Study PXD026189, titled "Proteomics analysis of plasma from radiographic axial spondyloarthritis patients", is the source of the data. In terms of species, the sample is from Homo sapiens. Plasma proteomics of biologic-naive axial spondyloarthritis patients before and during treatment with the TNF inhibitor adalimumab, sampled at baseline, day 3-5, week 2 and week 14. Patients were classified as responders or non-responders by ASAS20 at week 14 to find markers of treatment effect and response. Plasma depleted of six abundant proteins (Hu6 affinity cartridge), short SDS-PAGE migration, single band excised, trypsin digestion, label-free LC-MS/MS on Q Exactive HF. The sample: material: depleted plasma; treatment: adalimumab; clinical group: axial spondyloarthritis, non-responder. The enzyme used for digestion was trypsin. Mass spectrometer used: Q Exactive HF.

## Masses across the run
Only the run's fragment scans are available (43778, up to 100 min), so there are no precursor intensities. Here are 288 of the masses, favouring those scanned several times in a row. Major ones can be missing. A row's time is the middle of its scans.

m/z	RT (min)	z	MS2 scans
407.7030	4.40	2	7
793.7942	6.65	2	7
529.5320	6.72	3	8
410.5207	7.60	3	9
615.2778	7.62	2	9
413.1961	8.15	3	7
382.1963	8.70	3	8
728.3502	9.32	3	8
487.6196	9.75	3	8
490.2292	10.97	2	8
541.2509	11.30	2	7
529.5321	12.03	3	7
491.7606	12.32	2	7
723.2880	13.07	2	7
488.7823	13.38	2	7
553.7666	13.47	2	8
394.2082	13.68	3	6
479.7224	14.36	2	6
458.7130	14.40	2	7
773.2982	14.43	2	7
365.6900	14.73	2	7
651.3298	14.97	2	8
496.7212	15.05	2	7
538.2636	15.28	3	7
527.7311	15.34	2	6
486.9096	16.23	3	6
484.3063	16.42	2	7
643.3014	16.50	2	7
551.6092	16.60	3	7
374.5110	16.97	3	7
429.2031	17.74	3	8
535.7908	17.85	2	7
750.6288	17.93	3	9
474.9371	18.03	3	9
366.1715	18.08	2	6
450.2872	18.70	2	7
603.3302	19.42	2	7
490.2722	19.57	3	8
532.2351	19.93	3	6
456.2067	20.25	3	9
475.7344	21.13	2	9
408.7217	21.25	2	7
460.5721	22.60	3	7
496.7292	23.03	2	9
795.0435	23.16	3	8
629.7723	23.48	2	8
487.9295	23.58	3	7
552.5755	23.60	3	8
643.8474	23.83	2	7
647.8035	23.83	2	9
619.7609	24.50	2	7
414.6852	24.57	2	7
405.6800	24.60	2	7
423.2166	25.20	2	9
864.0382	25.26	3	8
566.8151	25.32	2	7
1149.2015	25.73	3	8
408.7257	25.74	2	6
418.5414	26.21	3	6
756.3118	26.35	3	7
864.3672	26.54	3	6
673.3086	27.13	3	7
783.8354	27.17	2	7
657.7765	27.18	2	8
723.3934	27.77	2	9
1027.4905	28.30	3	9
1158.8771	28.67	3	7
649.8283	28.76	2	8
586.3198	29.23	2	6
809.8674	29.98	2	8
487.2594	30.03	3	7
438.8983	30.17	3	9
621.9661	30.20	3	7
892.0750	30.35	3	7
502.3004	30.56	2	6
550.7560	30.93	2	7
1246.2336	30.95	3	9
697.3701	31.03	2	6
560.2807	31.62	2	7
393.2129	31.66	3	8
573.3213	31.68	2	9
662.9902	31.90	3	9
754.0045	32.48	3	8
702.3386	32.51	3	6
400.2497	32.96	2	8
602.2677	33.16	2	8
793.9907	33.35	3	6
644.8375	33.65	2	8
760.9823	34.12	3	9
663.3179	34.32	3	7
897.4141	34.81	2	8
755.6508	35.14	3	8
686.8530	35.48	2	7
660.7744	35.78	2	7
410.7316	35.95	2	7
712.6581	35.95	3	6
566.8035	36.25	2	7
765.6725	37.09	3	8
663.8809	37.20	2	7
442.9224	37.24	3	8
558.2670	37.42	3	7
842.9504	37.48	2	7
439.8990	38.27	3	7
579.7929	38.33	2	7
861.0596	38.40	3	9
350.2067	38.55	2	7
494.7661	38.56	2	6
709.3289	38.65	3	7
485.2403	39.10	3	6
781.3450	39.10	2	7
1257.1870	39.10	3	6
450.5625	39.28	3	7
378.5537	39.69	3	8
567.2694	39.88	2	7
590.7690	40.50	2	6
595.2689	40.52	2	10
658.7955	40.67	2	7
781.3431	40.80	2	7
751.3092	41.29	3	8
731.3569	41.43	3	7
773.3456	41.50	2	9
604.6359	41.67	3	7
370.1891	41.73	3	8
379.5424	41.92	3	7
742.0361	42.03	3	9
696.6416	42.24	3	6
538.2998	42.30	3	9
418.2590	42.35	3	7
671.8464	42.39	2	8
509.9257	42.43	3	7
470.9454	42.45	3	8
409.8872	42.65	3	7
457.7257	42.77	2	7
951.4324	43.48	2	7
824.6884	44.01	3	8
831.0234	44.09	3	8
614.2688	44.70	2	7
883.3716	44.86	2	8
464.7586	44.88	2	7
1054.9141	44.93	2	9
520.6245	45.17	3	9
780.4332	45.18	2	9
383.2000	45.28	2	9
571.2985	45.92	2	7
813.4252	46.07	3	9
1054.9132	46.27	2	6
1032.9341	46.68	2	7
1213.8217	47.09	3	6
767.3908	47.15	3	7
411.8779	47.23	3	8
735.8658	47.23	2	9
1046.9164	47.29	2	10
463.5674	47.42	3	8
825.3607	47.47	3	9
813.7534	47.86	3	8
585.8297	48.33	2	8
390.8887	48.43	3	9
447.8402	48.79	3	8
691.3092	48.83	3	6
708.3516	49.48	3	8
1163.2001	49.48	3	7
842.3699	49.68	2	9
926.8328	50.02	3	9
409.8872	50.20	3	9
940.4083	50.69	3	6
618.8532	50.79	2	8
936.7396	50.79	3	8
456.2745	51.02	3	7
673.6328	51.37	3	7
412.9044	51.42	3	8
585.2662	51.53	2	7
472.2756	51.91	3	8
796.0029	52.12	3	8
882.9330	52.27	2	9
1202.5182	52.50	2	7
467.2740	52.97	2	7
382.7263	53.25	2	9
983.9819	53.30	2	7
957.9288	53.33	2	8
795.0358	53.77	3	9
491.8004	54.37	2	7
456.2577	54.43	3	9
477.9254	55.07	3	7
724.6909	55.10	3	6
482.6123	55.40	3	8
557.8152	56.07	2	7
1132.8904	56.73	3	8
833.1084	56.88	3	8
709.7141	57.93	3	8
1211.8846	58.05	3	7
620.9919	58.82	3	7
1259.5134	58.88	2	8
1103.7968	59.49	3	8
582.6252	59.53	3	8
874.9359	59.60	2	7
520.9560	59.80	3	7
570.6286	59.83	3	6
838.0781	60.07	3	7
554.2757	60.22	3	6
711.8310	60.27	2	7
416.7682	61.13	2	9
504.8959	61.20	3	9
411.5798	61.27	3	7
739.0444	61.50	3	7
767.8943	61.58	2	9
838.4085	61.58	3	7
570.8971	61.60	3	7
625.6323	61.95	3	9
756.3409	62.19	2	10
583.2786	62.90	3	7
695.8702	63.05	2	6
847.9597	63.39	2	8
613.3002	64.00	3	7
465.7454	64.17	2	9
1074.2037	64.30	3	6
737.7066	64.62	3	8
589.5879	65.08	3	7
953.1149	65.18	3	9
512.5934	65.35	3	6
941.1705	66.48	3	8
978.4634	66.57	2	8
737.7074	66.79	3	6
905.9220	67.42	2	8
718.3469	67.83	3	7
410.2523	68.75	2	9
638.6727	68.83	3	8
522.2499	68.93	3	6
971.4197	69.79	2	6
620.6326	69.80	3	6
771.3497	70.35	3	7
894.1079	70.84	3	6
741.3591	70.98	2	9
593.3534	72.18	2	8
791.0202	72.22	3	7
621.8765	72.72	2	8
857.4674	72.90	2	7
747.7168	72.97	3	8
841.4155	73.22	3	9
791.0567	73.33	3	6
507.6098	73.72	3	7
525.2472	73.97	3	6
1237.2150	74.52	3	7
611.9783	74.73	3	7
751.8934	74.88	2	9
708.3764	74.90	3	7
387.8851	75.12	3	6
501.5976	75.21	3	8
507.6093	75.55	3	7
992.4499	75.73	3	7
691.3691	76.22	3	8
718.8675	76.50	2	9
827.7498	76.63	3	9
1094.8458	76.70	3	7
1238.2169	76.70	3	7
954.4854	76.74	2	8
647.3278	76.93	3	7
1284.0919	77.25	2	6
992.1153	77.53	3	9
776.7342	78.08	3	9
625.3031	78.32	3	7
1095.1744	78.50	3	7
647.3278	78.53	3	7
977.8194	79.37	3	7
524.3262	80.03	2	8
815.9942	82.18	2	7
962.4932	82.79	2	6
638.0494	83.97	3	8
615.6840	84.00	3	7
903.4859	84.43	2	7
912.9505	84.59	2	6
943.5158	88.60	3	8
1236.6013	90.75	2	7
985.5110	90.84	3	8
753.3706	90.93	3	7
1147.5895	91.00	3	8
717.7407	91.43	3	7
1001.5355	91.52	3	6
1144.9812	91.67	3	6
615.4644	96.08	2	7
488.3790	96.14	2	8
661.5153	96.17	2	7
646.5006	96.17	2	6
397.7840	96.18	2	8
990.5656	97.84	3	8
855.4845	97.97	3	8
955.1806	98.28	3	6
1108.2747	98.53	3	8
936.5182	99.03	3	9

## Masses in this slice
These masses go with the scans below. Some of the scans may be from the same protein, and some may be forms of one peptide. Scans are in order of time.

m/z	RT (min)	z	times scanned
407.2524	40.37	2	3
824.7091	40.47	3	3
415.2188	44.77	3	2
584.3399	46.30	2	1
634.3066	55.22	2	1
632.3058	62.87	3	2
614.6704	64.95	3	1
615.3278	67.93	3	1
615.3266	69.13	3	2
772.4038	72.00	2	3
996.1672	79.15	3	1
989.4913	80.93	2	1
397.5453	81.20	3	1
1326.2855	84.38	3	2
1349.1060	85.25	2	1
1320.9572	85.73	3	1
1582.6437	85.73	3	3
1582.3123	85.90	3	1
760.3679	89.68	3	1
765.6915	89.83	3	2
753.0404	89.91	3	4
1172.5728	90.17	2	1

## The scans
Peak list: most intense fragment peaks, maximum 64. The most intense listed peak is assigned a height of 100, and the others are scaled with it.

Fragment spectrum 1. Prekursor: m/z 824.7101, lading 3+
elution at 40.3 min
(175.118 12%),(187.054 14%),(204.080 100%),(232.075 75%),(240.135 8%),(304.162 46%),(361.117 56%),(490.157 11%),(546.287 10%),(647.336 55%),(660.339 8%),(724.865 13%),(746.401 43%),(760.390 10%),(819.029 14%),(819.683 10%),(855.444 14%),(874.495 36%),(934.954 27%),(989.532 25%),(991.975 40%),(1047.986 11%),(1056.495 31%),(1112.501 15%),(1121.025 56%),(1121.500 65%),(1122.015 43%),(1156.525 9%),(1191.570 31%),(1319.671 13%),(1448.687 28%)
Proposed sequence: C[+57.0215]AEENC[+57.0215]FIQ[+0.9840]KSDDKVTLEER 0.98
Protein: Complement C3 (C3, P01024)
Fragment ions:
- a2, 204.080
- b2, 232.075
- y18++, 1121.025
- b3, 361.117
- y5, 647.336
- y2, 304.162
- y6, 746.401
- y16++, 991.975
- y7, 874.495
- y17++, 1056.495
- y10, 1191.570
- y15++, 934.954
- y8, 989.532
- y18-NH3++, 1112.501
- parent-NH3+++, 819.029
- y11, 1319.671
- y12++, 724.865
- y1, 175.118
- b4, 490.157
- y17-NH3++, 1047.986
- y4, 546.287
- y19++, 1156.525
- y11++, 660.339

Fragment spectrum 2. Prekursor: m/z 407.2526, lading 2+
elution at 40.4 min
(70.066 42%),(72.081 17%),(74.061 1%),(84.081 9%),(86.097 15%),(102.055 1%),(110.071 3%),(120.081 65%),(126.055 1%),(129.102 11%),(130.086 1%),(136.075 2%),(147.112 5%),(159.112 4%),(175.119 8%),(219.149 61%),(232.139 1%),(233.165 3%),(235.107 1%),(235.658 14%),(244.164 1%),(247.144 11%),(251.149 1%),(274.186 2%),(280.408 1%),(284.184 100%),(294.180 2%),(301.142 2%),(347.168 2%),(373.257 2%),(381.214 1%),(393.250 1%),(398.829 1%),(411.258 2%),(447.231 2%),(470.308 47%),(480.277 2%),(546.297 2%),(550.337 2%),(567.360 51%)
Proposed sequence: FVPPVVR 0.98
Protein: Complement C3 (C3, P01024)
Fragment ions:
- y5++, 284.184
- immonium F, 120.081
- a2, 219.149
- y5, 567.360
- y4, 470.308
- immonium P, 70.066
- immonium V, 72.081
- y4++, 235.658
- b2, 247.144
- y1, 175.119
- y2, 274.186
- y3, 373.257
- y5-NH3, 550.337
- internal-VPP, 294.180
- internal-VPPV, 393.250

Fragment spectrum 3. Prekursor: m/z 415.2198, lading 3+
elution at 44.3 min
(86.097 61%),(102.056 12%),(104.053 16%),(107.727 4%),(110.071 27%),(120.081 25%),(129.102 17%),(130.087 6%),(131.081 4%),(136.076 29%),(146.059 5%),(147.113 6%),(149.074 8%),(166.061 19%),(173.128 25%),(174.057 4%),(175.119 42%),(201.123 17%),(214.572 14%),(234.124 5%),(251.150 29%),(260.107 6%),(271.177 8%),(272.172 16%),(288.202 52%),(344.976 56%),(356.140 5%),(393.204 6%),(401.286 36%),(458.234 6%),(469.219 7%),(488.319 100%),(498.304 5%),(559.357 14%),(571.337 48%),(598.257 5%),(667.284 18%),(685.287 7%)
Proposed sequence: IHW[+31.9898]ESASLLR 0.90
Protein: Complement C3 (C3, P01024)
Fragment ions:
- y4, 488.319
- immonium L/I, 86.097
- y2, 288.202
- y1, 175.119
- y3, 401.286
- b2, 251.150
- immonium H, 110.071
- internal-SL-CO, 173.128
- b5-H2O, 667.284
- internal-SL, 201.123
- y5, 559.357
- immonium E, 102.056
- y2-NH3, 271.177
- b3, 469.219
- b5, 685.287
- b4, 598.257

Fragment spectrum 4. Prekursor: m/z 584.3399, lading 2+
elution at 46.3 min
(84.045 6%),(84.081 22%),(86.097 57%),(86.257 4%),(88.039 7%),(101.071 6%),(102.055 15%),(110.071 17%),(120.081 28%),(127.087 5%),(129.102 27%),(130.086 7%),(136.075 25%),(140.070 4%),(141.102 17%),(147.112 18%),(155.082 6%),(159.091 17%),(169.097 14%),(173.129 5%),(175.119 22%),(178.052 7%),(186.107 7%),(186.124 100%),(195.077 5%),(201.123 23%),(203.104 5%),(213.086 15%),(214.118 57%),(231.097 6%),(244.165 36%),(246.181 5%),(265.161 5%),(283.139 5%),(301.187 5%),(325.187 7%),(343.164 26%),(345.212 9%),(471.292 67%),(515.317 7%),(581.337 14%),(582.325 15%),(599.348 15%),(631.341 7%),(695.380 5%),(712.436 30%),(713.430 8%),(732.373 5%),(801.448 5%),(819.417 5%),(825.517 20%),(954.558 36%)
Proposed sequence: NVELIQPGAVK 0.99
Protein: Complement C3 (C3, P01024)
Fragment ions:
- a2, 186.124
- y5, 471.292
- immonium L/I, 86.097
- b2, 214.118
- y9, 954.558
- y7, 712.436
- y1-H2O, 129.102
- b3, 343.164
- immonium K-NH3, 84.081
- y8, 825.517
- y1, 147.112
- y6-NH3, 582.325
- immonium E, 102.055
- y6, 599.348
- internal-PGAV, 325.187
- y1-NH3, 130.086
- immonium E-H2O, 84.045
- internal-PG, 155.082
- immonium Q, 101.071
- y2, 246.181
- internal-PG-CO, 127.087
- internal-QPG, 283.139

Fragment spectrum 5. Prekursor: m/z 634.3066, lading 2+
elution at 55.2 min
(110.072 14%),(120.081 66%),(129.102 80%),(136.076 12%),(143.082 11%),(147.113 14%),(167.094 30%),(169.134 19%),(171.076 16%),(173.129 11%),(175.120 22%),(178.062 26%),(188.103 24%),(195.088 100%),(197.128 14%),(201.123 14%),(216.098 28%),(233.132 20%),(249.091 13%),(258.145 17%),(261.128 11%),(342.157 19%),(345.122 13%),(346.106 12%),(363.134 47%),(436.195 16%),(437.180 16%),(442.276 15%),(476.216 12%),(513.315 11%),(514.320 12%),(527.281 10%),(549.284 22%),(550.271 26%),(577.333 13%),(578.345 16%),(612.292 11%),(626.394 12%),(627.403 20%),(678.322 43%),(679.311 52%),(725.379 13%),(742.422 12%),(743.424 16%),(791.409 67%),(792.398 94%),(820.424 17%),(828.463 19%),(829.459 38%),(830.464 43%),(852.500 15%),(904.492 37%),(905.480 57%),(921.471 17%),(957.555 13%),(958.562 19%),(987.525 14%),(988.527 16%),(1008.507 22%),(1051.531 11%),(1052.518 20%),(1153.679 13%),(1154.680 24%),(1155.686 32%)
Proposed sequence: NTM[+15.9949]ILEIC[+57.0215]TR isolated at M+1 0.45
Protein: Complement C3 (C3, P01024), if the peptide is right
Fragment ions:
- y6, 791.409
- b3, 363.134
- y5, 678.322
- y7, 904.492
- b2, 216.098
- a2, 188.103
- y4, 549.284
- y1, 175.120
- y8-CH4SO M+1, 988.527
- y3, 436.195
- y8-CH4SO, 987.525
- b3-H2O, 345.122
- b4, 476.216
- b3-NH3, 346.106
- y8, 1051.531

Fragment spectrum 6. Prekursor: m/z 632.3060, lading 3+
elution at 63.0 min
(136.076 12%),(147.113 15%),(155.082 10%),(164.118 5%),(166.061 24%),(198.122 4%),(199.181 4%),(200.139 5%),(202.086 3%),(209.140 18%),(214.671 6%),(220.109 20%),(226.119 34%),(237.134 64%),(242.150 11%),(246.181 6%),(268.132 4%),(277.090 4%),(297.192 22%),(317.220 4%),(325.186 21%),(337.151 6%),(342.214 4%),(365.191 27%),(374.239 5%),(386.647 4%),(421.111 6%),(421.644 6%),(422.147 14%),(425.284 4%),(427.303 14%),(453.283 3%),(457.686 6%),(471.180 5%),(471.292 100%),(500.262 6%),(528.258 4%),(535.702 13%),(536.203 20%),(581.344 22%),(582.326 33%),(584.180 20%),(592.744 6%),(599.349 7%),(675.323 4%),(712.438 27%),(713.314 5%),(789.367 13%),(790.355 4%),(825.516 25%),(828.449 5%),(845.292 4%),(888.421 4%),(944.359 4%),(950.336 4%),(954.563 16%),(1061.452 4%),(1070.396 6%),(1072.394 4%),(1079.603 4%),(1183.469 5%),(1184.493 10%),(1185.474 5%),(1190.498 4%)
Compared with scan 4, the neutral mass is about 727.23 Da heavier. Shared peaks include scan 4's y1, y2, y5, y6, y7 and y8. Moved by the same mass: that scan's b3 to 1070.396 (b8 here).
Proposed sequence: VHQYFNVELIQPGAVK + an iron(III) ion in place of three protons (+52.911 Da) (site open) 0.90
Protein: Complement C3 (C3, P01024)
Fragment ions:
- y5, 471.292
- b2, 237.134
- internal-QP, 226.119
- y6-NH3, 582.326
- b3, 365.191
- y7, 712.438
- y8, 825.516
- internal-PGAV, 325.186
- a2, 209.140
- y1, 147.113
- b8++, 535.702
- b6, 789.367
- immonium Y, 136.076
- internal-IQ, 242.150
- internal-PG, 155.082
- y6, 599.349
- b8, 1070.396
- a4, 500.262
- y2, 246.181
- y4, 374.239
- b9, 1183.469
- b5, 675.323
- b4, 528.258
- internal-QP-CO, 198.122
- y3, 317.220
- b7, 888.421

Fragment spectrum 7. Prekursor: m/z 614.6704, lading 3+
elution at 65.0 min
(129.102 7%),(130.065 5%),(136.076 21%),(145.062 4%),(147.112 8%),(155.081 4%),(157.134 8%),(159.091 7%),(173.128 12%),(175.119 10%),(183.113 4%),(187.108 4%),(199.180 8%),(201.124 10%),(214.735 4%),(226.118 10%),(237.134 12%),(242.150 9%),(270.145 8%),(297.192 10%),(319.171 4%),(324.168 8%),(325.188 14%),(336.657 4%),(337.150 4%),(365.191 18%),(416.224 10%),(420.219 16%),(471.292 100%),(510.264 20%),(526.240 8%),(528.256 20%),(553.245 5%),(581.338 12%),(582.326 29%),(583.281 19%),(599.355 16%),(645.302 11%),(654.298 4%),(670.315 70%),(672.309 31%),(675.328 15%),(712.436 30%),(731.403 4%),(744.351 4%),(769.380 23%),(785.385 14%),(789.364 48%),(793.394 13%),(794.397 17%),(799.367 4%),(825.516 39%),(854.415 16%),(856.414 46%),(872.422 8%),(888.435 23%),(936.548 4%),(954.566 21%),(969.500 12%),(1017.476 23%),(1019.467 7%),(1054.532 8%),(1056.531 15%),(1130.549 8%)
Compared with scan 6, this peptide measures about 52.91 Da lighter. Shared peaks include that scan's b5, b6, b7, y1, y5, y6, y7 and y8. Shifted by that mass: that scan's b8 to 1017.476, b9 to 1130.549.
Proposed sequence: VHQYFNVELIQPGAVK 0.99
Protein: Complement C3 (C3, P01024)
Fragment ions:
- y5, 471.292
- b6, 789.364
- y8, 825.516
- y7, 712.436
- y6-NH3, 582.326
- b7, 888.435
- b8, 1017.476
- y9, 954.566
- immonium Y, 136.076
- b4, 528.256
- b3, 365.191
- y6, 599.355
- b5, 675.328
- internal-PGAV, 325.188
- b2, 237.134
- internal-QP, 226.118
- internal-IQ, 242.150
- b9, 1130.549
- y1, 147.112
- y1-H2O, 129.102
- y9-H2O, 936.548
- internal-PG, 155.081

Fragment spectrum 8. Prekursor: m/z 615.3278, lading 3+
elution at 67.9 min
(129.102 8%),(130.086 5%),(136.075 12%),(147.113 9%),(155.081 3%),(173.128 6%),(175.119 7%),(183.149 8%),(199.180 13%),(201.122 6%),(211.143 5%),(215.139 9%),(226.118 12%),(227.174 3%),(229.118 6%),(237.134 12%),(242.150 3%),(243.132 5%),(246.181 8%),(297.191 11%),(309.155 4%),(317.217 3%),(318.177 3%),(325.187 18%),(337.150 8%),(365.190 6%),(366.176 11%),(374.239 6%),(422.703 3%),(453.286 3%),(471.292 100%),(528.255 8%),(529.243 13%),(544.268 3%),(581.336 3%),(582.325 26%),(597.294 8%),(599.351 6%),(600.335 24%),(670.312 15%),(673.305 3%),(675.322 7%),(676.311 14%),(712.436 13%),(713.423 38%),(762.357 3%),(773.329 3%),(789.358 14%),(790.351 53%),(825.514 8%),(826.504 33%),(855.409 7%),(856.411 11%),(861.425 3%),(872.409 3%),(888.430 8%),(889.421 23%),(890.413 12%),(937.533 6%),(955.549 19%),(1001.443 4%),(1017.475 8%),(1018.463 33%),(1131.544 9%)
Compared with scan 7, this peptide measures about 1.97 Da heavier. Shared peaks include scan 7's b2, y1 and y5.
Proposed sequence: VHQ[+0.9840]YFNVELIQ[+0.9840]PGAVK 0.50; else VHQYFN[+0.9840]VELIQ[+0.9840]PGAVK 0.35; else VHQ[+0.9840]YFNVELIQPGAVK isolated at M+1 0.10
Protein: Complement C3 (C3, P01024)
Fragment ions under the best match:
- y5, 471.292
- b6, 790.351
- y7, 713.423
- b8, 1018.463
- y8, 826.504
- y6, 600.335
- b7, 889.421
- y9, 955.549
- internal-PGAV, 325.187
- b5, 676.311
- b4, 529.243
- internal-LI-CO, 199.180
- immonium Y, 136.075
- b2, 237.134
- internal-PGA, 226.118
- b3, 366.176
- b9, 1131.544
- internal-EL-CO, 215.139
- y1, 147.113
- y1-H2O, 129.102
- y2, 246.181
- internal-VE, 229.118
- internal-VE-CO, 201.122
- y4, 374.239
- y9-H2O, 937.533
- y1-NH3, 130.086
- internal-EL, 243.132
- b8-NH3, 1001.443
- internal-LI, 227.174
- a6, 762.357
- a7, 861.425
- internal-PG, 155.081
- b6-NH3, 773.329
- y3, 317.217

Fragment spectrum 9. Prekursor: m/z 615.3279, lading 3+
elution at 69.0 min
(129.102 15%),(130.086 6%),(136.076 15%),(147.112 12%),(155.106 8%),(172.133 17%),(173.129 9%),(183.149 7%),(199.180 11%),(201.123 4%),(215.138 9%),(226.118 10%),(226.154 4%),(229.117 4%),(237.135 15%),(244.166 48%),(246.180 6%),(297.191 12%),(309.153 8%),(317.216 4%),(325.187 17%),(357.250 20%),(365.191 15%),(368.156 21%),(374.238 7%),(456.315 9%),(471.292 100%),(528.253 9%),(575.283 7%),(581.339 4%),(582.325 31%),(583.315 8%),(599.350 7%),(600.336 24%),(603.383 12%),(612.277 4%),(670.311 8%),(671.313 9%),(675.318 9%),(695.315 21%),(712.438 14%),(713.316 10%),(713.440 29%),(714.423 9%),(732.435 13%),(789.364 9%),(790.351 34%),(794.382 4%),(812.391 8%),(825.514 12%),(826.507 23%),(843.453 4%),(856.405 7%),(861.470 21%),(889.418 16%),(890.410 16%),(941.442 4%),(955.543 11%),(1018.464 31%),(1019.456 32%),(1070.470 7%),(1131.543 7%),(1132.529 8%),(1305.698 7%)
Proposed sequence: VHQYFN[+0.9840]VELIQPGAVK isolated at M+1 0.90
Protein: Complement C3 (C3, P01024)
Fragment ions:
- y5, 471.292
- b6, 790.351
- b8, 1018.464
- y6-NH3, 582.325
- y7 M+1, 713.440
- internal-PGAV, 325.187
- b7, 889.418
- immonium Y, 136.076
- b3, 365.191
- y1-H2O, 129.102
- b2, 237.135
- y7, 712.438
- y1, 147.112
- y8, 825.514
- internal-PGA, 226.118
- b4, 528.253
- b5, 675.318
- y4, 374.238
- b9, 1131.543
- y6, 599.350
- y1-NH3, 130.086
- y2, 246.180
- y3, 317.216

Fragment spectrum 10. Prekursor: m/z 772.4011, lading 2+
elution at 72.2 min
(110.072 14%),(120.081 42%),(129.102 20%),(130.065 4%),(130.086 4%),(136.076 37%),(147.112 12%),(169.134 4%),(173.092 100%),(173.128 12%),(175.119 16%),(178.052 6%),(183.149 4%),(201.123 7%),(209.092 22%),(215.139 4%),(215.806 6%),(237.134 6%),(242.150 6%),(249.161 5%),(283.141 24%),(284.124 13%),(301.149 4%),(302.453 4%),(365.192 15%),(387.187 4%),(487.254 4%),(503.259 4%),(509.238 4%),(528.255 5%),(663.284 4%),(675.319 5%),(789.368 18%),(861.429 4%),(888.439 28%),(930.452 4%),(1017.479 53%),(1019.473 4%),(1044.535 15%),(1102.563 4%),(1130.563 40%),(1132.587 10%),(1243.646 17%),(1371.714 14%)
Relative to scan 7, this peptide measures about 298.20 Da lighter. Shared peaks include scan 7's b2, b3, b4, b5, b6, b7, b8 and b9. Moved by the same mass: that scan's y5 to 173.092 (y2 here), y6 to 301.149 (y3 here).
Proposed sequence: VHQYFNVELIQPG 0.99
Protein: Complement C3 (C3, P01024)
Fragment ions:
- y2, 173.092
- b8, 1017.479
- immonium F, 120.081
- b9, 1130.563
- immonium Y, 136.076
- b7, 888.439
- y3-H2O, 283.141
- b6, 789.368
- b10, 1243.646
- b3, 365.192
- b11, 1371.714
- immonium H, 110.072
- y3-NH3, 284.124
- b2, 237.134
- internal-IQ, 242.150
- b4, 528.255
- b5, 675.319
- a9, 1102.563
- y3, 301.149
- b8++, 509.238

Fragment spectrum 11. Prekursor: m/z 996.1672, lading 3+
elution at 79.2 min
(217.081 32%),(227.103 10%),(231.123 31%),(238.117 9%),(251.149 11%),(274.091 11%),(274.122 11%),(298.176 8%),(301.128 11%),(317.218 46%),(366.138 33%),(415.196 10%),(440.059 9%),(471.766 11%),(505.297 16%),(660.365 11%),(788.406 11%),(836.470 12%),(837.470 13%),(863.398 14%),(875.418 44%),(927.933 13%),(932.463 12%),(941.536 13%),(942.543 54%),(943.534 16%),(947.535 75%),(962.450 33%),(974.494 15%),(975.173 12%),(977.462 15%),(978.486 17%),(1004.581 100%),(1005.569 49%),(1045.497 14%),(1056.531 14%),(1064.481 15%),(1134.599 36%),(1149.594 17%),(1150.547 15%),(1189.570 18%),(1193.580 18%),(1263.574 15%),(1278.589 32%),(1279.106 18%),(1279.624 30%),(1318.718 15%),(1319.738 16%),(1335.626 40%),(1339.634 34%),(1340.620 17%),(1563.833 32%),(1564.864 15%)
Proposed sequence: KHYLM[+15.9949]WGLSSDFWGEKPN[+0.9840]LSYIIGK 0.35; else KHYLMW[+15.9949]GLSSDFWGEKPN[+0.9840]LSYIIGK 0.15
Protein: Complement C3 (C3, P01024), if the peptide is right
Fragment ions under the best match:
- y9, 1005.569
- y3, 317.218
- b6, 875.418
- b22++, 1335.626
- y22++, 1279.624
- b21++, 1279.106
- y20++, 1149.594
- y12, 1319.738
- y19++, 1056.531
- b7, 932.463
- y12++, 660.365

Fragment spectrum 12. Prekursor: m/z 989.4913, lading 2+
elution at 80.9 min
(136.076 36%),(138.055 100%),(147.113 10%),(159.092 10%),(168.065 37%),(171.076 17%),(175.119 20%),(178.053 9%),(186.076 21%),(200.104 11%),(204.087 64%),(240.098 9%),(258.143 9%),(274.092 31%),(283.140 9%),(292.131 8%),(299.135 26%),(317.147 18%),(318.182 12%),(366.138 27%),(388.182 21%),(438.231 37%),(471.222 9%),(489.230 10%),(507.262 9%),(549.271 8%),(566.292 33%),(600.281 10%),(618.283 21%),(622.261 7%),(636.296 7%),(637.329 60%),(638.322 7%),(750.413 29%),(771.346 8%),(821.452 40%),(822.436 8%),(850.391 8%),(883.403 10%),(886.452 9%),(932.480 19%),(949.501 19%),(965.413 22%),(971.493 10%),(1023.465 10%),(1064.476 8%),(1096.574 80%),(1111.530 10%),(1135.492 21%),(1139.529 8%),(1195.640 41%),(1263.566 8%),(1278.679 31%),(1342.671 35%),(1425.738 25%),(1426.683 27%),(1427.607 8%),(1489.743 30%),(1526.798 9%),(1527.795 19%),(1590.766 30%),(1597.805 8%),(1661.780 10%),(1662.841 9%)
Proposed sequence: STQATFM[+15.9949]VFQALAQYQK 0.99
Protein: Complement C3 (C3, P01024)
Fragment ions:
- y9, 1096.574
- y5, 637.329
- y10, 1195.640
- y7, 821.452
- y3, 438.231
- immonium Y, 136.076
- y11, 1342.671
- y4, 566.292
- y11-CH4SO, 1278.679
- y12, 1489.743
- y6, 750.413
- b3-H2O, 299.135
- b6-H2O, 618.283
- b4, 388.182
- y8-NH3, 932.480
- y8, 949.501
- b3, 317.147
- b2-H2O, 171.076
- internal-QA, 200.104
- b5, 489.230
- y1, 147.113
- b5-H2O, 471.222
- y13-CH4SO, 1526.798
- y15-H2O++, 886.452
- y2-NH3, 258.143
- y4-NH3, 549.271
- b10-H2O, 1139.529
- internal-QY, 292.131
- b6, 636.296

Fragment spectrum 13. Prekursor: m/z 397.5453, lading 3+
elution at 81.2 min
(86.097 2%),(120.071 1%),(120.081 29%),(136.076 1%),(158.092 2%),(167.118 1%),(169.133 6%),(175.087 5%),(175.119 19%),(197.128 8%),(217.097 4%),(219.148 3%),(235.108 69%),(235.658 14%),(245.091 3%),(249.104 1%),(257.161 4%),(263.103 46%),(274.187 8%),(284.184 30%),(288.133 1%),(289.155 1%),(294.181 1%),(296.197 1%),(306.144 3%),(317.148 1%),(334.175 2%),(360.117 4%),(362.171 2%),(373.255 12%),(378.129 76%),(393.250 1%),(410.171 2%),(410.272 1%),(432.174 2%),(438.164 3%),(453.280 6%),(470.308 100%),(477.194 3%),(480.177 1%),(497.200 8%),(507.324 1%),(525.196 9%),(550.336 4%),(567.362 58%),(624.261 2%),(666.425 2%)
Compared with scan 2, this peptide measures about 377.12 Da heavier. Recurring here: scan 2's y1, y2, y3, y4, y4++, y5 and y5++. Shifted by that mass: scan 2's b2 to 624.261 (b5 here).
Proposed sequence: DFDFVPPVVR 0.99
Protein: Complement C3 (C3, P01024)
Fragment ions:
- y4, 470.308
- b3, 378.129
- a2, 235.108
- y5, 567.362
- b2, 263.103
- y5++, 284.184
- immonium F, 120.081
- y1, 175.119
- y4++, 235.658
- y3, 373.255
- b4, 525.196
- internal-VP, 197.128
- a4, 497.200
- y2, 274.187
- internal-VP-CO, 169.133
- y4-NH3, 453.280
- y2-NH3, 257.161
- b3-H2O, 360.117
- y5-NH3, 550.336
- b2-H2O, 245.091
- y1-NH3, 158.092
- internal-FDF, 410.171
- internal-DFV, 362.171
- y6, 666.425
- b5, 624.261
- internal-PVV, 296.197
- internal-VPP, 294.181
- internal-VPPV, 393.250

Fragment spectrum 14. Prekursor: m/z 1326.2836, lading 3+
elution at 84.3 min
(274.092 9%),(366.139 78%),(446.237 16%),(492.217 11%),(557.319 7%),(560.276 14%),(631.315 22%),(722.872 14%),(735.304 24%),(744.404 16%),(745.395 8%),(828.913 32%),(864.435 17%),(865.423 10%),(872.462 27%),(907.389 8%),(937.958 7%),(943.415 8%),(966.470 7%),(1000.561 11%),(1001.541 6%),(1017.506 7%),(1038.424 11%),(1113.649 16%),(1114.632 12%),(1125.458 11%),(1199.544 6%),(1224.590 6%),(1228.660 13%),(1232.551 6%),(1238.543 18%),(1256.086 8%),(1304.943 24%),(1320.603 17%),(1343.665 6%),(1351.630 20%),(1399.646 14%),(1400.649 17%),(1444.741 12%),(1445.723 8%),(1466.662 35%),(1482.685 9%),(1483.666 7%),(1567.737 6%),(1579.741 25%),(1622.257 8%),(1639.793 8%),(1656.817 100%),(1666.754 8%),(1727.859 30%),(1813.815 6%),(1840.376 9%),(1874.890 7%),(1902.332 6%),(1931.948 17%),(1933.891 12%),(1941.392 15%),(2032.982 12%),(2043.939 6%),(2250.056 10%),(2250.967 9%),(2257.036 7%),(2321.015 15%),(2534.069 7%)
Proposed sequence: YRGDQDATMSILDISM[+15.9949]MTGFAPDTDDLKQLANGVDR 0.80; else YRGDQDATMSILDISMM[+15.9949]TGFAPDTDDLKQLANGVDR 0.20
Protein: Complement C3 (C3, P01024)
Fragment ions under the best match:
- y15, 1656.817
- b13, 1466.662
- y15++, 828.913
- y16, 1727.859
- y8, 872.462
- b14, 1579.741
- b6, 735.304
- parent-CH4SO+++, 1304.943
- y6, 631.315
- b12, 1351.630
- b11, 1238.543
- y16++, 864.435
- y18, 1931.948
- parent-NH3+++, 1320.603
- y7, 744.404
- y10, 1113.649
- y4, 446.237
- b21, 2321.015
- y13++, 722.872
- y5, 560.276
- y11, 1228.660
- y13, 1444.741
- y19, 2032.982
- b4, 492.217
- b9, 1038.424
- y9, 1000.561
- b10, 1125.458
- b8, 907.389
- y15-NH3, 1639.793
- b15, 1666.754
- y23++, 1256.086
- y18++, 966.470
- b21-CH4SO, 2257.036
- y17, 1874.890
- y10++, 557.319
- y17++, 937.958
- b16, 1813.815
- y12, 1343.665
- y22++, 1199.544

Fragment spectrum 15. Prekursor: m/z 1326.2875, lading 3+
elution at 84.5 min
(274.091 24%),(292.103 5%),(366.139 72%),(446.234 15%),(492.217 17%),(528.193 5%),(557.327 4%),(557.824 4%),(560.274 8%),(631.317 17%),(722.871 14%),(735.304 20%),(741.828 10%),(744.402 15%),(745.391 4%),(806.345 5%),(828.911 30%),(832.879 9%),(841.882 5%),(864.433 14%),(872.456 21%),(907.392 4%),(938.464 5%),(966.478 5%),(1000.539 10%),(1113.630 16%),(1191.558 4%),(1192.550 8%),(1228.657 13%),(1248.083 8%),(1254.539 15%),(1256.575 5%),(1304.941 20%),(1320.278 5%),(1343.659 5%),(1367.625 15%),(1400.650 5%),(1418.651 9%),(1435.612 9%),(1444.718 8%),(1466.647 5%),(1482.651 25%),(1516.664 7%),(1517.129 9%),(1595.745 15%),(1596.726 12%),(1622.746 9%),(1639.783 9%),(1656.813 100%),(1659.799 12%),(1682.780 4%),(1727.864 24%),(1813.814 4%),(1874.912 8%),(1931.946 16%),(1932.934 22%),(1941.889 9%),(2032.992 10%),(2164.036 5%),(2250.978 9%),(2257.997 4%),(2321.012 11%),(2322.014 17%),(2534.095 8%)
Proposed sequence: YRGDQDATM[+15.9949]SILDISMMTGFAPDTDDLKQLANGVDR 0.99
Protein: Complement C3 (C3, P01024)
Fragment ions:
- y15, 1656.813
- y15++, 828.911
- b13, 1482.651
- y16, 1727.864
- y18 M+1, 1932.934
- y8, 872.456
- b6, 735.304
- parent-CH4SO+++, 1304.941
- y6, 631.317
- b4, 492.217
- b21 M+1, 2322.014
- y18, 1931.946
- y10, 1113.630
- b11, 1254.539
- b12, 1367.625
- b14, 1595.745
- y7, 744.402
- y4, 446.234
- y16++, 864.433
- y13++, 722.871
- y11, 1228.657
- b21, 2321.012
- y9, 1000.539
- b13++, 741.828
- y19, 2032.992
- y15-NH3, 1639.783
- b13-CH4SO, 1418.651
- b15-H2O++, 832.879
- y13, 1444.718
- y17, 1874.912
- y5, 560.274
- y23++, 1248.083
- b15++, 841.882
- y20, 2164.036
- b7, 806.345
- parent-H2O+++, 1320.278
- y18++, 966.478
- b8, 907.392
- y10++ M+1, 557.824
- b15, 1682.780
- y10++, 557.327
- b16, 1813.814
- y22++, 1191.558

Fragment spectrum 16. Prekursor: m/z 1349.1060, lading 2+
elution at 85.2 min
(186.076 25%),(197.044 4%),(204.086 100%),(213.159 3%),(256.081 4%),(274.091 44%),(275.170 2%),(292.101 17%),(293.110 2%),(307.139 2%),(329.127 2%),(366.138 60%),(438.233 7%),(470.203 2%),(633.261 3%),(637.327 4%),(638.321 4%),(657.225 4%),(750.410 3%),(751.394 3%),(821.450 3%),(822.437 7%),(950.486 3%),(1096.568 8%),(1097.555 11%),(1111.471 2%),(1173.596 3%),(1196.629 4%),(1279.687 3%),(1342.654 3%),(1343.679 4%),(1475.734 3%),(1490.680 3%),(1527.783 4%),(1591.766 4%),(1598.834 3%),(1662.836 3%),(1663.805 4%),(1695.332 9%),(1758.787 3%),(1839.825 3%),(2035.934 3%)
Proposed sequence: YYGGGYGSTQ[+0.9840]ATFM[+15.9949]VFQ[+0.9840]ALAQYQK 0.40; else YYGGGYGSTQ[+0.9840]ATFM[+15.9949]VFQALAQ[+0.9840]YQK 0.25; else YYGGGYGSTQATFM[+15.9949]VFQALAQ[+0.9840]YQK isolated at M+1 0.15
Protein: Complement C3 (C3, P01024)
Fragment ions under the best match:
- b3-H2O, 366.138
- y9, 1097.555
- y3, 438.233
- y11, 1343.679
- y13, 1591.766
- y5, 637.327
- y10, 1196.629
- y13-CH4SO, 1527.783
- y8, 950.486
- y14, 1662.836
- y7, 821.450
- y6, 750.410
- y2, 275.170

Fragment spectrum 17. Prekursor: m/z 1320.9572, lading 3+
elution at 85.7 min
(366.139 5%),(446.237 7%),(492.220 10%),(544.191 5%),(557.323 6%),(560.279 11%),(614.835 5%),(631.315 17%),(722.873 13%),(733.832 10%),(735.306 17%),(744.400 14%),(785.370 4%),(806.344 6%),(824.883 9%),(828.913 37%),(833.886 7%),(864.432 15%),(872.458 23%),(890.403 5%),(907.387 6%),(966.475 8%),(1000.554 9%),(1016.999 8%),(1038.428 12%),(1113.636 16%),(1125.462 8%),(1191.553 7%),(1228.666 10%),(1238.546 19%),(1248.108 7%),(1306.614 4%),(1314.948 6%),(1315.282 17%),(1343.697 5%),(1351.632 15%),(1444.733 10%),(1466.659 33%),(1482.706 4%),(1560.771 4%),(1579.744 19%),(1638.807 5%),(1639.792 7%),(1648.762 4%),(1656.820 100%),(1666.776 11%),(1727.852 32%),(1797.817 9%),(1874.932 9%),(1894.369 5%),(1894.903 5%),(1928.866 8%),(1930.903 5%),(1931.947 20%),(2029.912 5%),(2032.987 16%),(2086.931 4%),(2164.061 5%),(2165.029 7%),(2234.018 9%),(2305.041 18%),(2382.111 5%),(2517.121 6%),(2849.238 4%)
Compared with scan 15, this peptide measures about 15.99 Da lighter. Shared peaks include scan 15's y16, y16++, y17, y18, y18++, y19, y22++ and y23++. Moved by the same mass, divided by the ion's charge: scan 15's b11 to 1238.546, b12 to 1351.632, b13 to 1466.659, b13++ to 733.832, b14 to 1579.744.
Proposed sequence: YRGDQDATMSILDISMMTGFAPDTDDLKQLANGVDR 0.99
Protein: Complement C3 (C3, P01024)
Fragment ions:
- y15, 1656.820
- y15++, 828.913
- b13, 1466.659
- y16, 1727.852
- y8, 872.458
- y18, 1931.947
- b14, 1579.744
- b11, 1238.546
- b21, 2305.041
- y6, 631.315
- b6, 735.306
- parent-NH3+++, 1315.282
- y10, 1113.636
- y19, 2032.987
- y16++, 864.432
- b12, 1351.632
- y7, 744.400
- y13++, 722.873
- b9, 1038.428
- b15, 1666.776
- y5, 560.279
- b13++, 733.832
- y11, 1228.666
- y13, 1444.733
- b4, 492.220
- y9, 1000.554
- b15-H2O++, 824.883
- b16, 1797.817
- y17, 1874.932
- b20, 2234.018
- y18++, 966.475
- b10, 1125.462
- b17, 1928.866
- y19++, 1016.999
- y4, 446.237
- b15++, 833.886
- y23++, 1248.108
- y15-NH3, 1639.792
- y22++, 1191.553
- b7, 806.344
- b23, 2517.121
- y10++, 557.323
- b8, 907.387
- parent-H2O+++, 1314.948
- y15-H2O, 1638.807
- y22, 2382.111
- y12, 1343.697
- b16-H2O++, 890.403
- y11++, 614.835
- b18, 2029.912
- internal-PDTDD, 544.191
- b15-H2O, 1648.762
- b19, 2086.931

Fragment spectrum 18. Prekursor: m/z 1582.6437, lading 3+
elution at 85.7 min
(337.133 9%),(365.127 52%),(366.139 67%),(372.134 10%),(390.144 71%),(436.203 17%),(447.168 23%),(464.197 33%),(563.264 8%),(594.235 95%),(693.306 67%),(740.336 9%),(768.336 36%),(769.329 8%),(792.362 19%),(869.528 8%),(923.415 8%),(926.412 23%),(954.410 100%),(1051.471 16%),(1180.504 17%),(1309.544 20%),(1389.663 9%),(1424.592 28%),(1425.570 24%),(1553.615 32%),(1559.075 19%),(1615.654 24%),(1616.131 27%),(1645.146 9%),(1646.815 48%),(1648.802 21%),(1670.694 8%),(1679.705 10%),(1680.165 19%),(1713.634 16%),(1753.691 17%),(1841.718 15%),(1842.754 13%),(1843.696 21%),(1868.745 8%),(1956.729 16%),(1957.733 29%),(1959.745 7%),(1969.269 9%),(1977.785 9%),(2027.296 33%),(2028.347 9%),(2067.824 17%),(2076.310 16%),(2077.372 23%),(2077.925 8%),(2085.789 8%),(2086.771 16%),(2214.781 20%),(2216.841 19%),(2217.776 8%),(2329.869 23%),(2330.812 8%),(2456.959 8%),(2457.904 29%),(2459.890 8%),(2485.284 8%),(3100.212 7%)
Proposed sequence: DTWVEHWPEEDEC[+57.0215]QDEEN[+0.9840]QKQC[+57.0215]Q[+0.9840]DLGAFTESMVVFGC[+57.0215]PN 0.25; else DTWVEHWPEEDEC[+57.0215]QDEEN[+0.9840]QKQ[+0.9840]C[+57.0215]QDLGAFTESMVVFGC[+57.0215]PN 0.20; else DTWVEHWPEEDEC[+57.0215]QDEENQ[+0.9840]KQC[+57.0215]Q[+0.9840]DLGAFTESMVVFGC[+57.0215]PN 0.15; else DTWVEHWPEEDEC[+57.0215]QDEENQ[+0.9840]KQ[+0.9840]C[+57.0215]QDLGAFTESMVVFGC[+57.0215]PN 0.10
Protein: Complement C3 (C3, P01024), if the peptide is right
Fragment ions under the best match:
- b7, 954.410
- y5, 594.235
- y3, 390.144
- y6, 693.306
- internal-FGC[+57.0215], 365.127
- b6, 768.336
- b33++, 2027.296
- internal-VFGC[+57.0215], 464.197
- b12, 1553.615
- b19, 2457.904
- b15 M+1, 1957.733
- b11, 1424.592
- b25++, 1616.131
- b18, 2329.869
- y4, 447.168
- a7, 926.412
- b17, 2214.781
- b10, 1309.544
- y7, 792.362
- b27++, 1680.165
- b34-H2O++, 2067.824
- b9, 1180.504
- b28++, 1753.691
- b15, 1956.729
- b8, 1051.471
- b13, 1713.634
- b14, 1841.718
- y3-H2O, 372.134
- b32-NH3++, 1969.269
- a6, 740.336
- b32++, 1977.785
- y8, 923.415
- b16, 2085.789
- b30++, 1868.745

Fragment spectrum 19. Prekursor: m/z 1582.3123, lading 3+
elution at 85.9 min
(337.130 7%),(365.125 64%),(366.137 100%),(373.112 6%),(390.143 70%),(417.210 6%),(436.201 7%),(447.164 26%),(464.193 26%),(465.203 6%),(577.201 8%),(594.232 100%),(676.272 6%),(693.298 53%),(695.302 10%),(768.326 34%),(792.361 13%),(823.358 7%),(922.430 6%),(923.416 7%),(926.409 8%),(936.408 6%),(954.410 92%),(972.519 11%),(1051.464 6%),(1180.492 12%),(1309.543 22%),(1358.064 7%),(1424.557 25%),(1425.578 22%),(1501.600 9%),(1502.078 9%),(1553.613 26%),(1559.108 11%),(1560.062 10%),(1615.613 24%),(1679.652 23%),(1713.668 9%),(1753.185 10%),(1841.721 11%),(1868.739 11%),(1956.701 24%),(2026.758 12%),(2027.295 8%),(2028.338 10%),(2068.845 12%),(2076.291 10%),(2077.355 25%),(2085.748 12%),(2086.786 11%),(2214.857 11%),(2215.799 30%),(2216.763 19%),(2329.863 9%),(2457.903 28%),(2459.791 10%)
Proposed sequence: DTWVEHWPEEDEC[+57.0215]QDEENQ[+0.9840]KQC[+57.0215]QDLGAFTESMVVFGC[+57.0215]PN 0.25; else DTWVEHWPEEDEC[+57.0215]QDEEN[+0.9840]QKQC[+57.0215]QDLGAFTESMVVFGC[+57.0215]PN 0.25; else DTWVEHWPEEDEC[+57.0215]Q[+0.9840]DEENQKQC[+57.0215]QDLGAFTESMVVFGC[+57.0215]PN 0.25; else DTWVEHWPEEDEC[+57.0215]QDEENQKQC[+57.0215]Q[+0.9840]DLGAFTESMVVFGC[+57.0215]PN 0.10
Protein: Complement C3 (C3, P01024)
Fragment ions under the best match:
- y5, 594.232
- b7, 954.410
- y3, 390.143
- internal-FGC[+57.0215], 365.125
- y6, 693.298
- b6, 768.326
- b19, 2457.903
- b12, 1553.613
- internal-VFGC[+57.0215], 464.193
- y4, 447.164
- b11, 1424.557
- b15, 1956.701
- b25++, 1615.613
- b27++, 1679.652
- b10, 1309.543
- y7, 792.361
- b16, 2085.748
- b9, 1180.492
- b24++, 1559.108
- b14, 1841.721
- b17, 2214.857
- b28++, 1753.185
- b23++, 1501.600
- b13, 1713.668
- y5-NH3, 577.201
- a7, 926.409
- y8, 923.416
- y6-NH3, 676.272
- b8, 1051.464
- b7-H2O, 936.408
- y3-NH3, 373.112

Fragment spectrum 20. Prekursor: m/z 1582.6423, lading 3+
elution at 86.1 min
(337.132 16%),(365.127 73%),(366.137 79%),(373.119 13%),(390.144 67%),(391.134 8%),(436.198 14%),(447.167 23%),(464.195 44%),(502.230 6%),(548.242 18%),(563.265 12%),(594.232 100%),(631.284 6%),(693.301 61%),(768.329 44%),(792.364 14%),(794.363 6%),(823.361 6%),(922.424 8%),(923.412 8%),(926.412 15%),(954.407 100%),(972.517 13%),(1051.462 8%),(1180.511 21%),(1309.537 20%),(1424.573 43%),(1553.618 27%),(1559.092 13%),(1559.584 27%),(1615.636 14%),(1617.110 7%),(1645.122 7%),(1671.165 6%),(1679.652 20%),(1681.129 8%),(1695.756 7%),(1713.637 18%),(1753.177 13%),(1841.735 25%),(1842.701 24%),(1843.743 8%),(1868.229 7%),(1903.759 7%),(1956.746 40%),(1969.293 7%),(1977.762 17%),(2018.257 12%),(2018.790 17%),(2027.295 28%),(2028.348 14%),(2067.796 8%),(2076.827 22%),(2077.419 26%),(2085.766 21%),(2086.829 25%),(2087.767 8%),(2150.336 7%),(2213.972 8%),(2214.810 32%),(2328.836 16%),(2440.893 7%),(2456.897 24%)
Proposed sequence: DTWVEHWPEEDEC[+57.0215]QDEENQKQC[+57.0215]Q[+0.9840]DLGAFTESMVVFGC[+57.0215]PN isolated at M+1 0.15; else DTWVEHWPEEDEC[+57.0215]QDEENQKQ[+0.9840]C[+57.0215]QDLGAFTESMVVFGC[+57.0215]PN isolated at M+1 0.15
Protein: Complement C3 (C3, P01024), if the peptide is right
Fragment ions under the best match:
- y5, 594.232
- b7, 954.407
- internal-FGC[+57.0215], 365.127
- y3, 390.144
- y6, 693.301
- b6, 768.329
- internal-VFGC[+57.0215], 464.195
- b11, 1424.573
- b15, 1956.746
- b17, 2214.810
- b12, 1553.618
- b24++ M+1, 1559.584
- b14, 1841.735
- b19, 2456.897
- y4, 447.167
- b9, 1180.511
- b16, 2085.766
- b10, 1309.537
- b27++, 1679.652
- b13, 1713.637
- b18, 2328.836
- a7, 926.412
- b25++, 1615.636
- y7, 792.364
- y3-NH3, 373.119
- b24++, 1559.092
- b28++, 1753.177
- y8, 923.412
- b16-H2O, 2067.796
- b8, 1051.462
- b30++, 1868.229
- b27-NH3++, 1671.165
- b4, 502.230
- b5, 631.284

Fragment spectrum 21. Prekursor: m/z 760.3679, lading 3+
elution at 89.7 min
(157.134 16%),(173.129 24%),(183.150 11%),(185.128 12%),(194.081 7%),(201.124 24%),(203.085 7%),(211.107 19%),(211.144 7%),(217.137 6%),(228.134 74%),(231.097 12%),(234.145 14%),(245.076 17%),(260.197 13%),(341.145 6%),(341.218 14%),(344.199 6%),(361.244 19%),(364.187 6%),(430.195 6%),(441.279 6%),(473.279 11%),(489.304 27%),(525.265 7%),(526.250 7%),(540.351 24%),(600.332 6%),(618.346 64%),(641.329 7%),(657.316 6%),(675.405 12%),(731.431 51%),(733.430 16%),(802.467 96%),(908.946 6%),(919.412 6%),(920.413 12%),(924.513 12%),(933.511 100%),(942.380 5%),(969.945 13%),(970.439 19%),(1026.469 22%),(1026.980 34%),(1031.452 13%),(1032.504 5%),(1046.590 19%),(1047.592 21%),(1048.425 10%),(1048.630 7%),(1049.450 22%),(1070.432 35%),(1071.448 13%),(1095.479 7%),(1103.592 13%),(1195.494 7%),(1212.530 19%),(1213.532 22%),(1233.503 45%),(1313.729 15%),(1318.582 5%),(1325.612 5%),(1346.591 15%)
Proposed sequence: VQLSNDFDEYIMAIEQTIK plus a sodium ion in place of a proton (+21.982 Da), site not determined 0.90
Protein: Complement C3 (C3, P01024)
Fragment ions:
- y8, 933.511
- y7, 802.467
- b2, 228.134
- y5, 618.346
- y6, 731.431
- b10, 1233.503
- b9, 1070.432
- y17++ M+1, 1026.980
- y4, 489.304
- internal-LS, 201.124
- internal-LS-CO, 173.129
- y17++, 1026.469
- y9 M+1, 1047.592
- b2-NH3, 211.107
- y16++ M+1, 970.439
- y3, 361.244
- y9, 1046.590
- internal-AI-CO, 157.134
- b11, 1346.591
- b3, 341.218
- y16++, 969.945
- y2, 260.197
- internal-AI, 185.128
- b5-NH3, 525.265
- internal-MA, 203.085
- b8, 919.412
- b6, 657.316
- internal-LSND, 430.195
- y5-H2O, 600.332

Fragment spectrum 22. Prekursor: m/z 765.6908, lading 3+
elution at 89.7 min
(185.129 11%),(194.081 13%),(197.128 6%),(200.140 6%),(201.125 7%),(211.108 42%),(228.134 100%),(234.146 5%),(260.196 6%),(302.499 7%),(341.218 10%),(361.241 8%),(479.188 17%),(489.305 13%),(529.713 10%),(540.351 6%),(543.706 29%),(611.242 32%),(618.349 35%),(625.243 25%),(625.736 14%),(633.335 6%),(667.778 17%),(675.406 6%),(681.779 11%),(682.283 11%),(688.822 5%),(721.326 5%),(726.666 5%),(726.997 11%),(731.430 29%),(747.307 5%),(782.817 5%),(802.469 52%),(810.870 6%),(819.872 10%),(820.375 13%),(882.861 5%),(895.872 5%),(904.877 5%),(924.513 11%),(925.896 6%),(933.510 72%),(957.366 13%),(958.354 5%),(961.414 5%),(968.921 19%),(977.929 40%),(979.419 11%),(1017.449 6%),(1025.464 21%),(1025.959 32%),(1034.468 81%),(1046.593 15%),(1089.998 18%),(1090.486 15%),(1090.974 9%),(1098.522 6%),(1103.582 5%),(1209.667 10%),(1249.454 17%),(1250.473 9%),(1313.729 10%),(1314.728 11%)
Relative to scan 21, the neutral mass is about 15.97 Da heavier. Recurring here: that scan's y2, y3, y4, y5, y6, y7, y8 and y9. Shifted by that mass, divided by the ion's charge: scan 21's y16++ to 977.929, y17++ to 1034.468.
Proposed sequence: VQLSNDFDEYIMAIEQTIK plus a potassium ion in place of a proton (+37.956 Da), site not determined 0.90
Protein: Complement C3 (C3, P01024)
Fragment ions:
- b2, 228.134
- y17++, 1034.468
- y8, 933.510
- y7, 802.469
- b2-NH3, 211.108
- y16++, 977.929
- y5, 618.349
- y17-NH3++, 1025.959
- y6, 731.430
- y17-H2O++, 1025.464
- y16-H2O++, 968.921
- y18-NH3++, 1089.998
- y9, 1046.593
- b8, 957.366
- y13++ M+1, 820.375
- y4, 489.305
- internal-AI, 185.129
- b3, 341.218
- y13++, 819.872
- y10, 1209.667
- y3, 361.241
- internal-LS, 201.125
- a2, 200.140
- y15-NH3++, 925.896
- y2, 260.196
- y13-H2O++, 810.870

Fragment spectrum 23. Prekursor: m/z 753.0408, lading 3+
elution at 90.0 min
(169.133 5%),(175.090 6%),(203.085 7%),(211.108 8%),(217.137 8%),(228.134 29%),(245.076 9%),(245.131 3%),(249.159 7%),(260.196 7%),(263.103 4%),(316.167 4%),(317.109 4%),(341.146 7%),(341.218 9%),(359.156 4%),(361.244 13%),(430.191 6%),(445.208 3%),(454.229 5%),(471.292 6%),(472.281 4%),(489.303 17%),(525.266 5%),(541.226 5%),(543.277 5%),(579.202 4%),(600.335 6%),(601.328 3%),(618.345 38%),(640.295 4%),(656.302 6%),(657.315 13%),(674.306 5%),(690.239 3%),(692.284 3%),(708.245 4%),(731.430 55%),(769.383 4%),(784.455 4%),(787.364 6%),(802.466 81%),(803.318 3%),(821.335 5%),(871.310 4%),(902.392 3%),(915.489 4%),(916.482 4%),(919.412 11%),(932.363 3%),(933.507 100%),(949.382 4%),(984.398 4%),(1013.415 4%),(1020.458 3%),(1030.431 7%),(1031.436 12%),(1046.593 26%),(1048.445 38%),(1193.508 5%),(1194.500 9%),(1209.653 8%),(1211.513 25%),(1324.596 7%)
Compared with scan 21, this peptide measures about 21.98 Da lighter. Shared peaks include scan 21's y2, y3, y4, y5, y6, y7, y8 and y9. Moved by the same mass: scan 21's b10 to 1211.513, b11 to 1324.596.
Proposed sequence: VQLSNDFDEYIMAIEQTIK 0.98
Protein: Complement C3 (C3, P01024)
Fragment ions:
- y8, 933.507
- y7, 802.466
- y6, 731.430
- y5, 618.345
- b2, 228.134
- y9, 1046.593
- b10, 1211.513
- y4, 489.303
- y3, 361.244
- b6, 657.315
- b9-NH3, 1031.436
- b8, 919.412
- b10-NH3, 1194.500
- b3, 341.218
- internal-DE, 245.076
- internal-IM-CO, 217.137
- y10, 1209.653
- b2-NH3, 211.108
- internal-MA, 203.085
- y2, 260.196
- b11, 1324.596
- internal-EQT-H2O, 341.146
- internal-MA-CO, 175.090
- y5-H2O, 600.335
- internal-LSND, 430.191
- b7-NH3, 787.364
- y4-H2O, 471.292
- b5-NH3, 525.266
- b10-H2O, 1193.508
- y8-H2O, 915.489
- internal-IMA, 316.167
- y4-NH3, 472.281
- y8-NH3, 916.482
- internal-SND, 317.109
- internal-DF, 263.103
- internal-EQT, 359.156
- y7-H2O, 784.455
- b6-NH3, 640.295
- internal-IM, 245.131
- b8-NH3, 902.392
- internal-MAIE, 445.208

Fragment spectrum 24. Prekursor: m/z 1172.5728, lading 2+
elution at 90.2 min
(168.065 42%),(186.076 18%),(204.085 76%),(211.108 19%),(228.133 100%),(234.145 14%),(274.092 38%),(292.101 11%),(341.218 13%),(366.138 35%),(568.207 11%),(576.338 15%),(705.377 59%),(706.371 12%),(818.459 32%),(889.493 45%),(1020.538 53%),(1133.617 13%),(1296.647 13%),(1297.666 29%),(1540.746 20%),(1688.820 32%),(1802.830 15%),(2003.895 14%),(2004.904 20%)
Against scan 23, the neutral mass is about 87.03 Da heavier. Recurring here: scan 23's b2 and b3. Shifted by that mass: that scan's y4 to 576.338 (y5 here), y5 to 705.377 (y6 here), y6 to 818.459 (y7 here), y7 to 889.493 (y8 here), y8 to 1020.538 (y9 here).
Proposed sequence: VQLSNDFDEYIMAIEQTIKS 0.99
Protein: Complement C3 (C3, P01024)
Fragment ions:
- b2, 228.133
- y6, 705.377
- y9, 1020.538
- y8, 889.493
- y7, 818.459
- y13, 1540.746
- y17 M+1, 2004.904
- b2-NH3, 211.108
- y15, 1802.830
- y5, 576.338
- y2, 234.145
- y17, 2003.895
- y10, 1133.617
- b3, 341.218

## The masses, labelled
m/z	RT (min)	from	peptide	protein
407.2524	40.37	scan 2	FVPPVVR	C3
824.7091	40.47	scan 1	C[+57.0215]AEENC[+57.0215]FIQ[+0.9840]KSDDKVTLEER	C3
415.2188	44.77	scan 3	IHW[+31.9898]ESASLLR	C3
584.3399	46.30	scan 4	NVELIQPGAVK	C3
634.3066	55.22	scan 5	NTM[+15.9949]ILEIC[+57.0215]TR isolated at M+1 (only a guess)	C3, if the peptide is right
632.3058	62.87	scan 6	VHQYFNVELIQPGAVK and an iron(III) ion in place of three protons (+52.911 Da), position not fixed by the fragments	C3
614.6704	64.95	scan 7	VHQYFNVELIQPGAVK	C3
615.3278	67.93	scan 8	VHQ[+0.9840]YFNVELIQ[+0.9840]PGAVK (modification uncertain)	C3
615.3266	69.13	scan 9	VHQYFN[+0.9840]VELIQPGAVK isolated at M+1	C3
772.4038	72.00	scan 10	VHQYFNVELIQPG	C3
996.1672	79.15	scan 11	KHYLM[+15.9949]WGLSSDFWGEKPN[+0.9840]LSYIIGK (only a guess)	C3, if the peptide is right
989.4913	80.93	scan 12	STQATFM[+15.9949]VFQALAQYQK	C3
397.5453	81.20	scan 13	DFDFVPPVVR	C3
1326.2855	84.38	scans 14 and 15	YRGDQDATM[+15.9949]SILDISMMTGFAPDTDDLKQLANGVDR	C3
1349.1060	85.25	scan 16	YYGGGYGSTQ[+0.9840]ATFM[+15.9949]VFQ[+0.9840]ALAQYQK (modification uncertain)	C3
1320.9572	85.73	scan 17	YRGDQDATMSILDISMMTGFAPDTDDLKQLANGVDR	C3
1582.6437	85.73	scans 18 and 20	DTWVEHWPEEDEC[+57.0215]QDEEN[+0.9840]QKQC[+57.0215]Q[+0.9840]DLGAFTESMVVFGC[+57.0215]PN (only a guess)	C3, if the peptide is right
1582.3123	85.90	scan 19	DTWVEHWPEEDEC[+57.0215]QDEENQ[+0.9840]KQC[+57.0215]QDLGAFTESMVVFGC[+57.0215]PN (site uncertain)	C3
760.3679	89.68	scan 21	VQLSNDFDEYIMAIEQTIK, carrying a sodium ion in place of a proton (+21.982 Da) at an undetermined site	C3
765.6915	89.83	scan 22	VQLSNDFDEYIMAIEQTIK plus a potassium ion in place of a proton (+37.956 Da), site not determined	C3
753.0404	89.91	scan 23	VQLSNDFDEYIMAIEQTIK	C3
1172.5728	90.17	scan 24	VQLSNDFDEYIMAIEQTIKS	C3

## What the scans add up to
- Scans 1, 2, 3, 4, 6, 7, 8, 9, 10, 12, 13, 14, 15, 16, 17, 19, 21, 22, 23 and 24: 13 peptides of Complement C3 (C3, P01024). These scans cover residues 1245-1254, 1261-1284, 1311-1320, 1392-1427, 1463-1478, 1513-1532, 1552-1571 and 1625-1663 of its 1663 residues. Scans 5, 11, 18 and 20 may belong here too.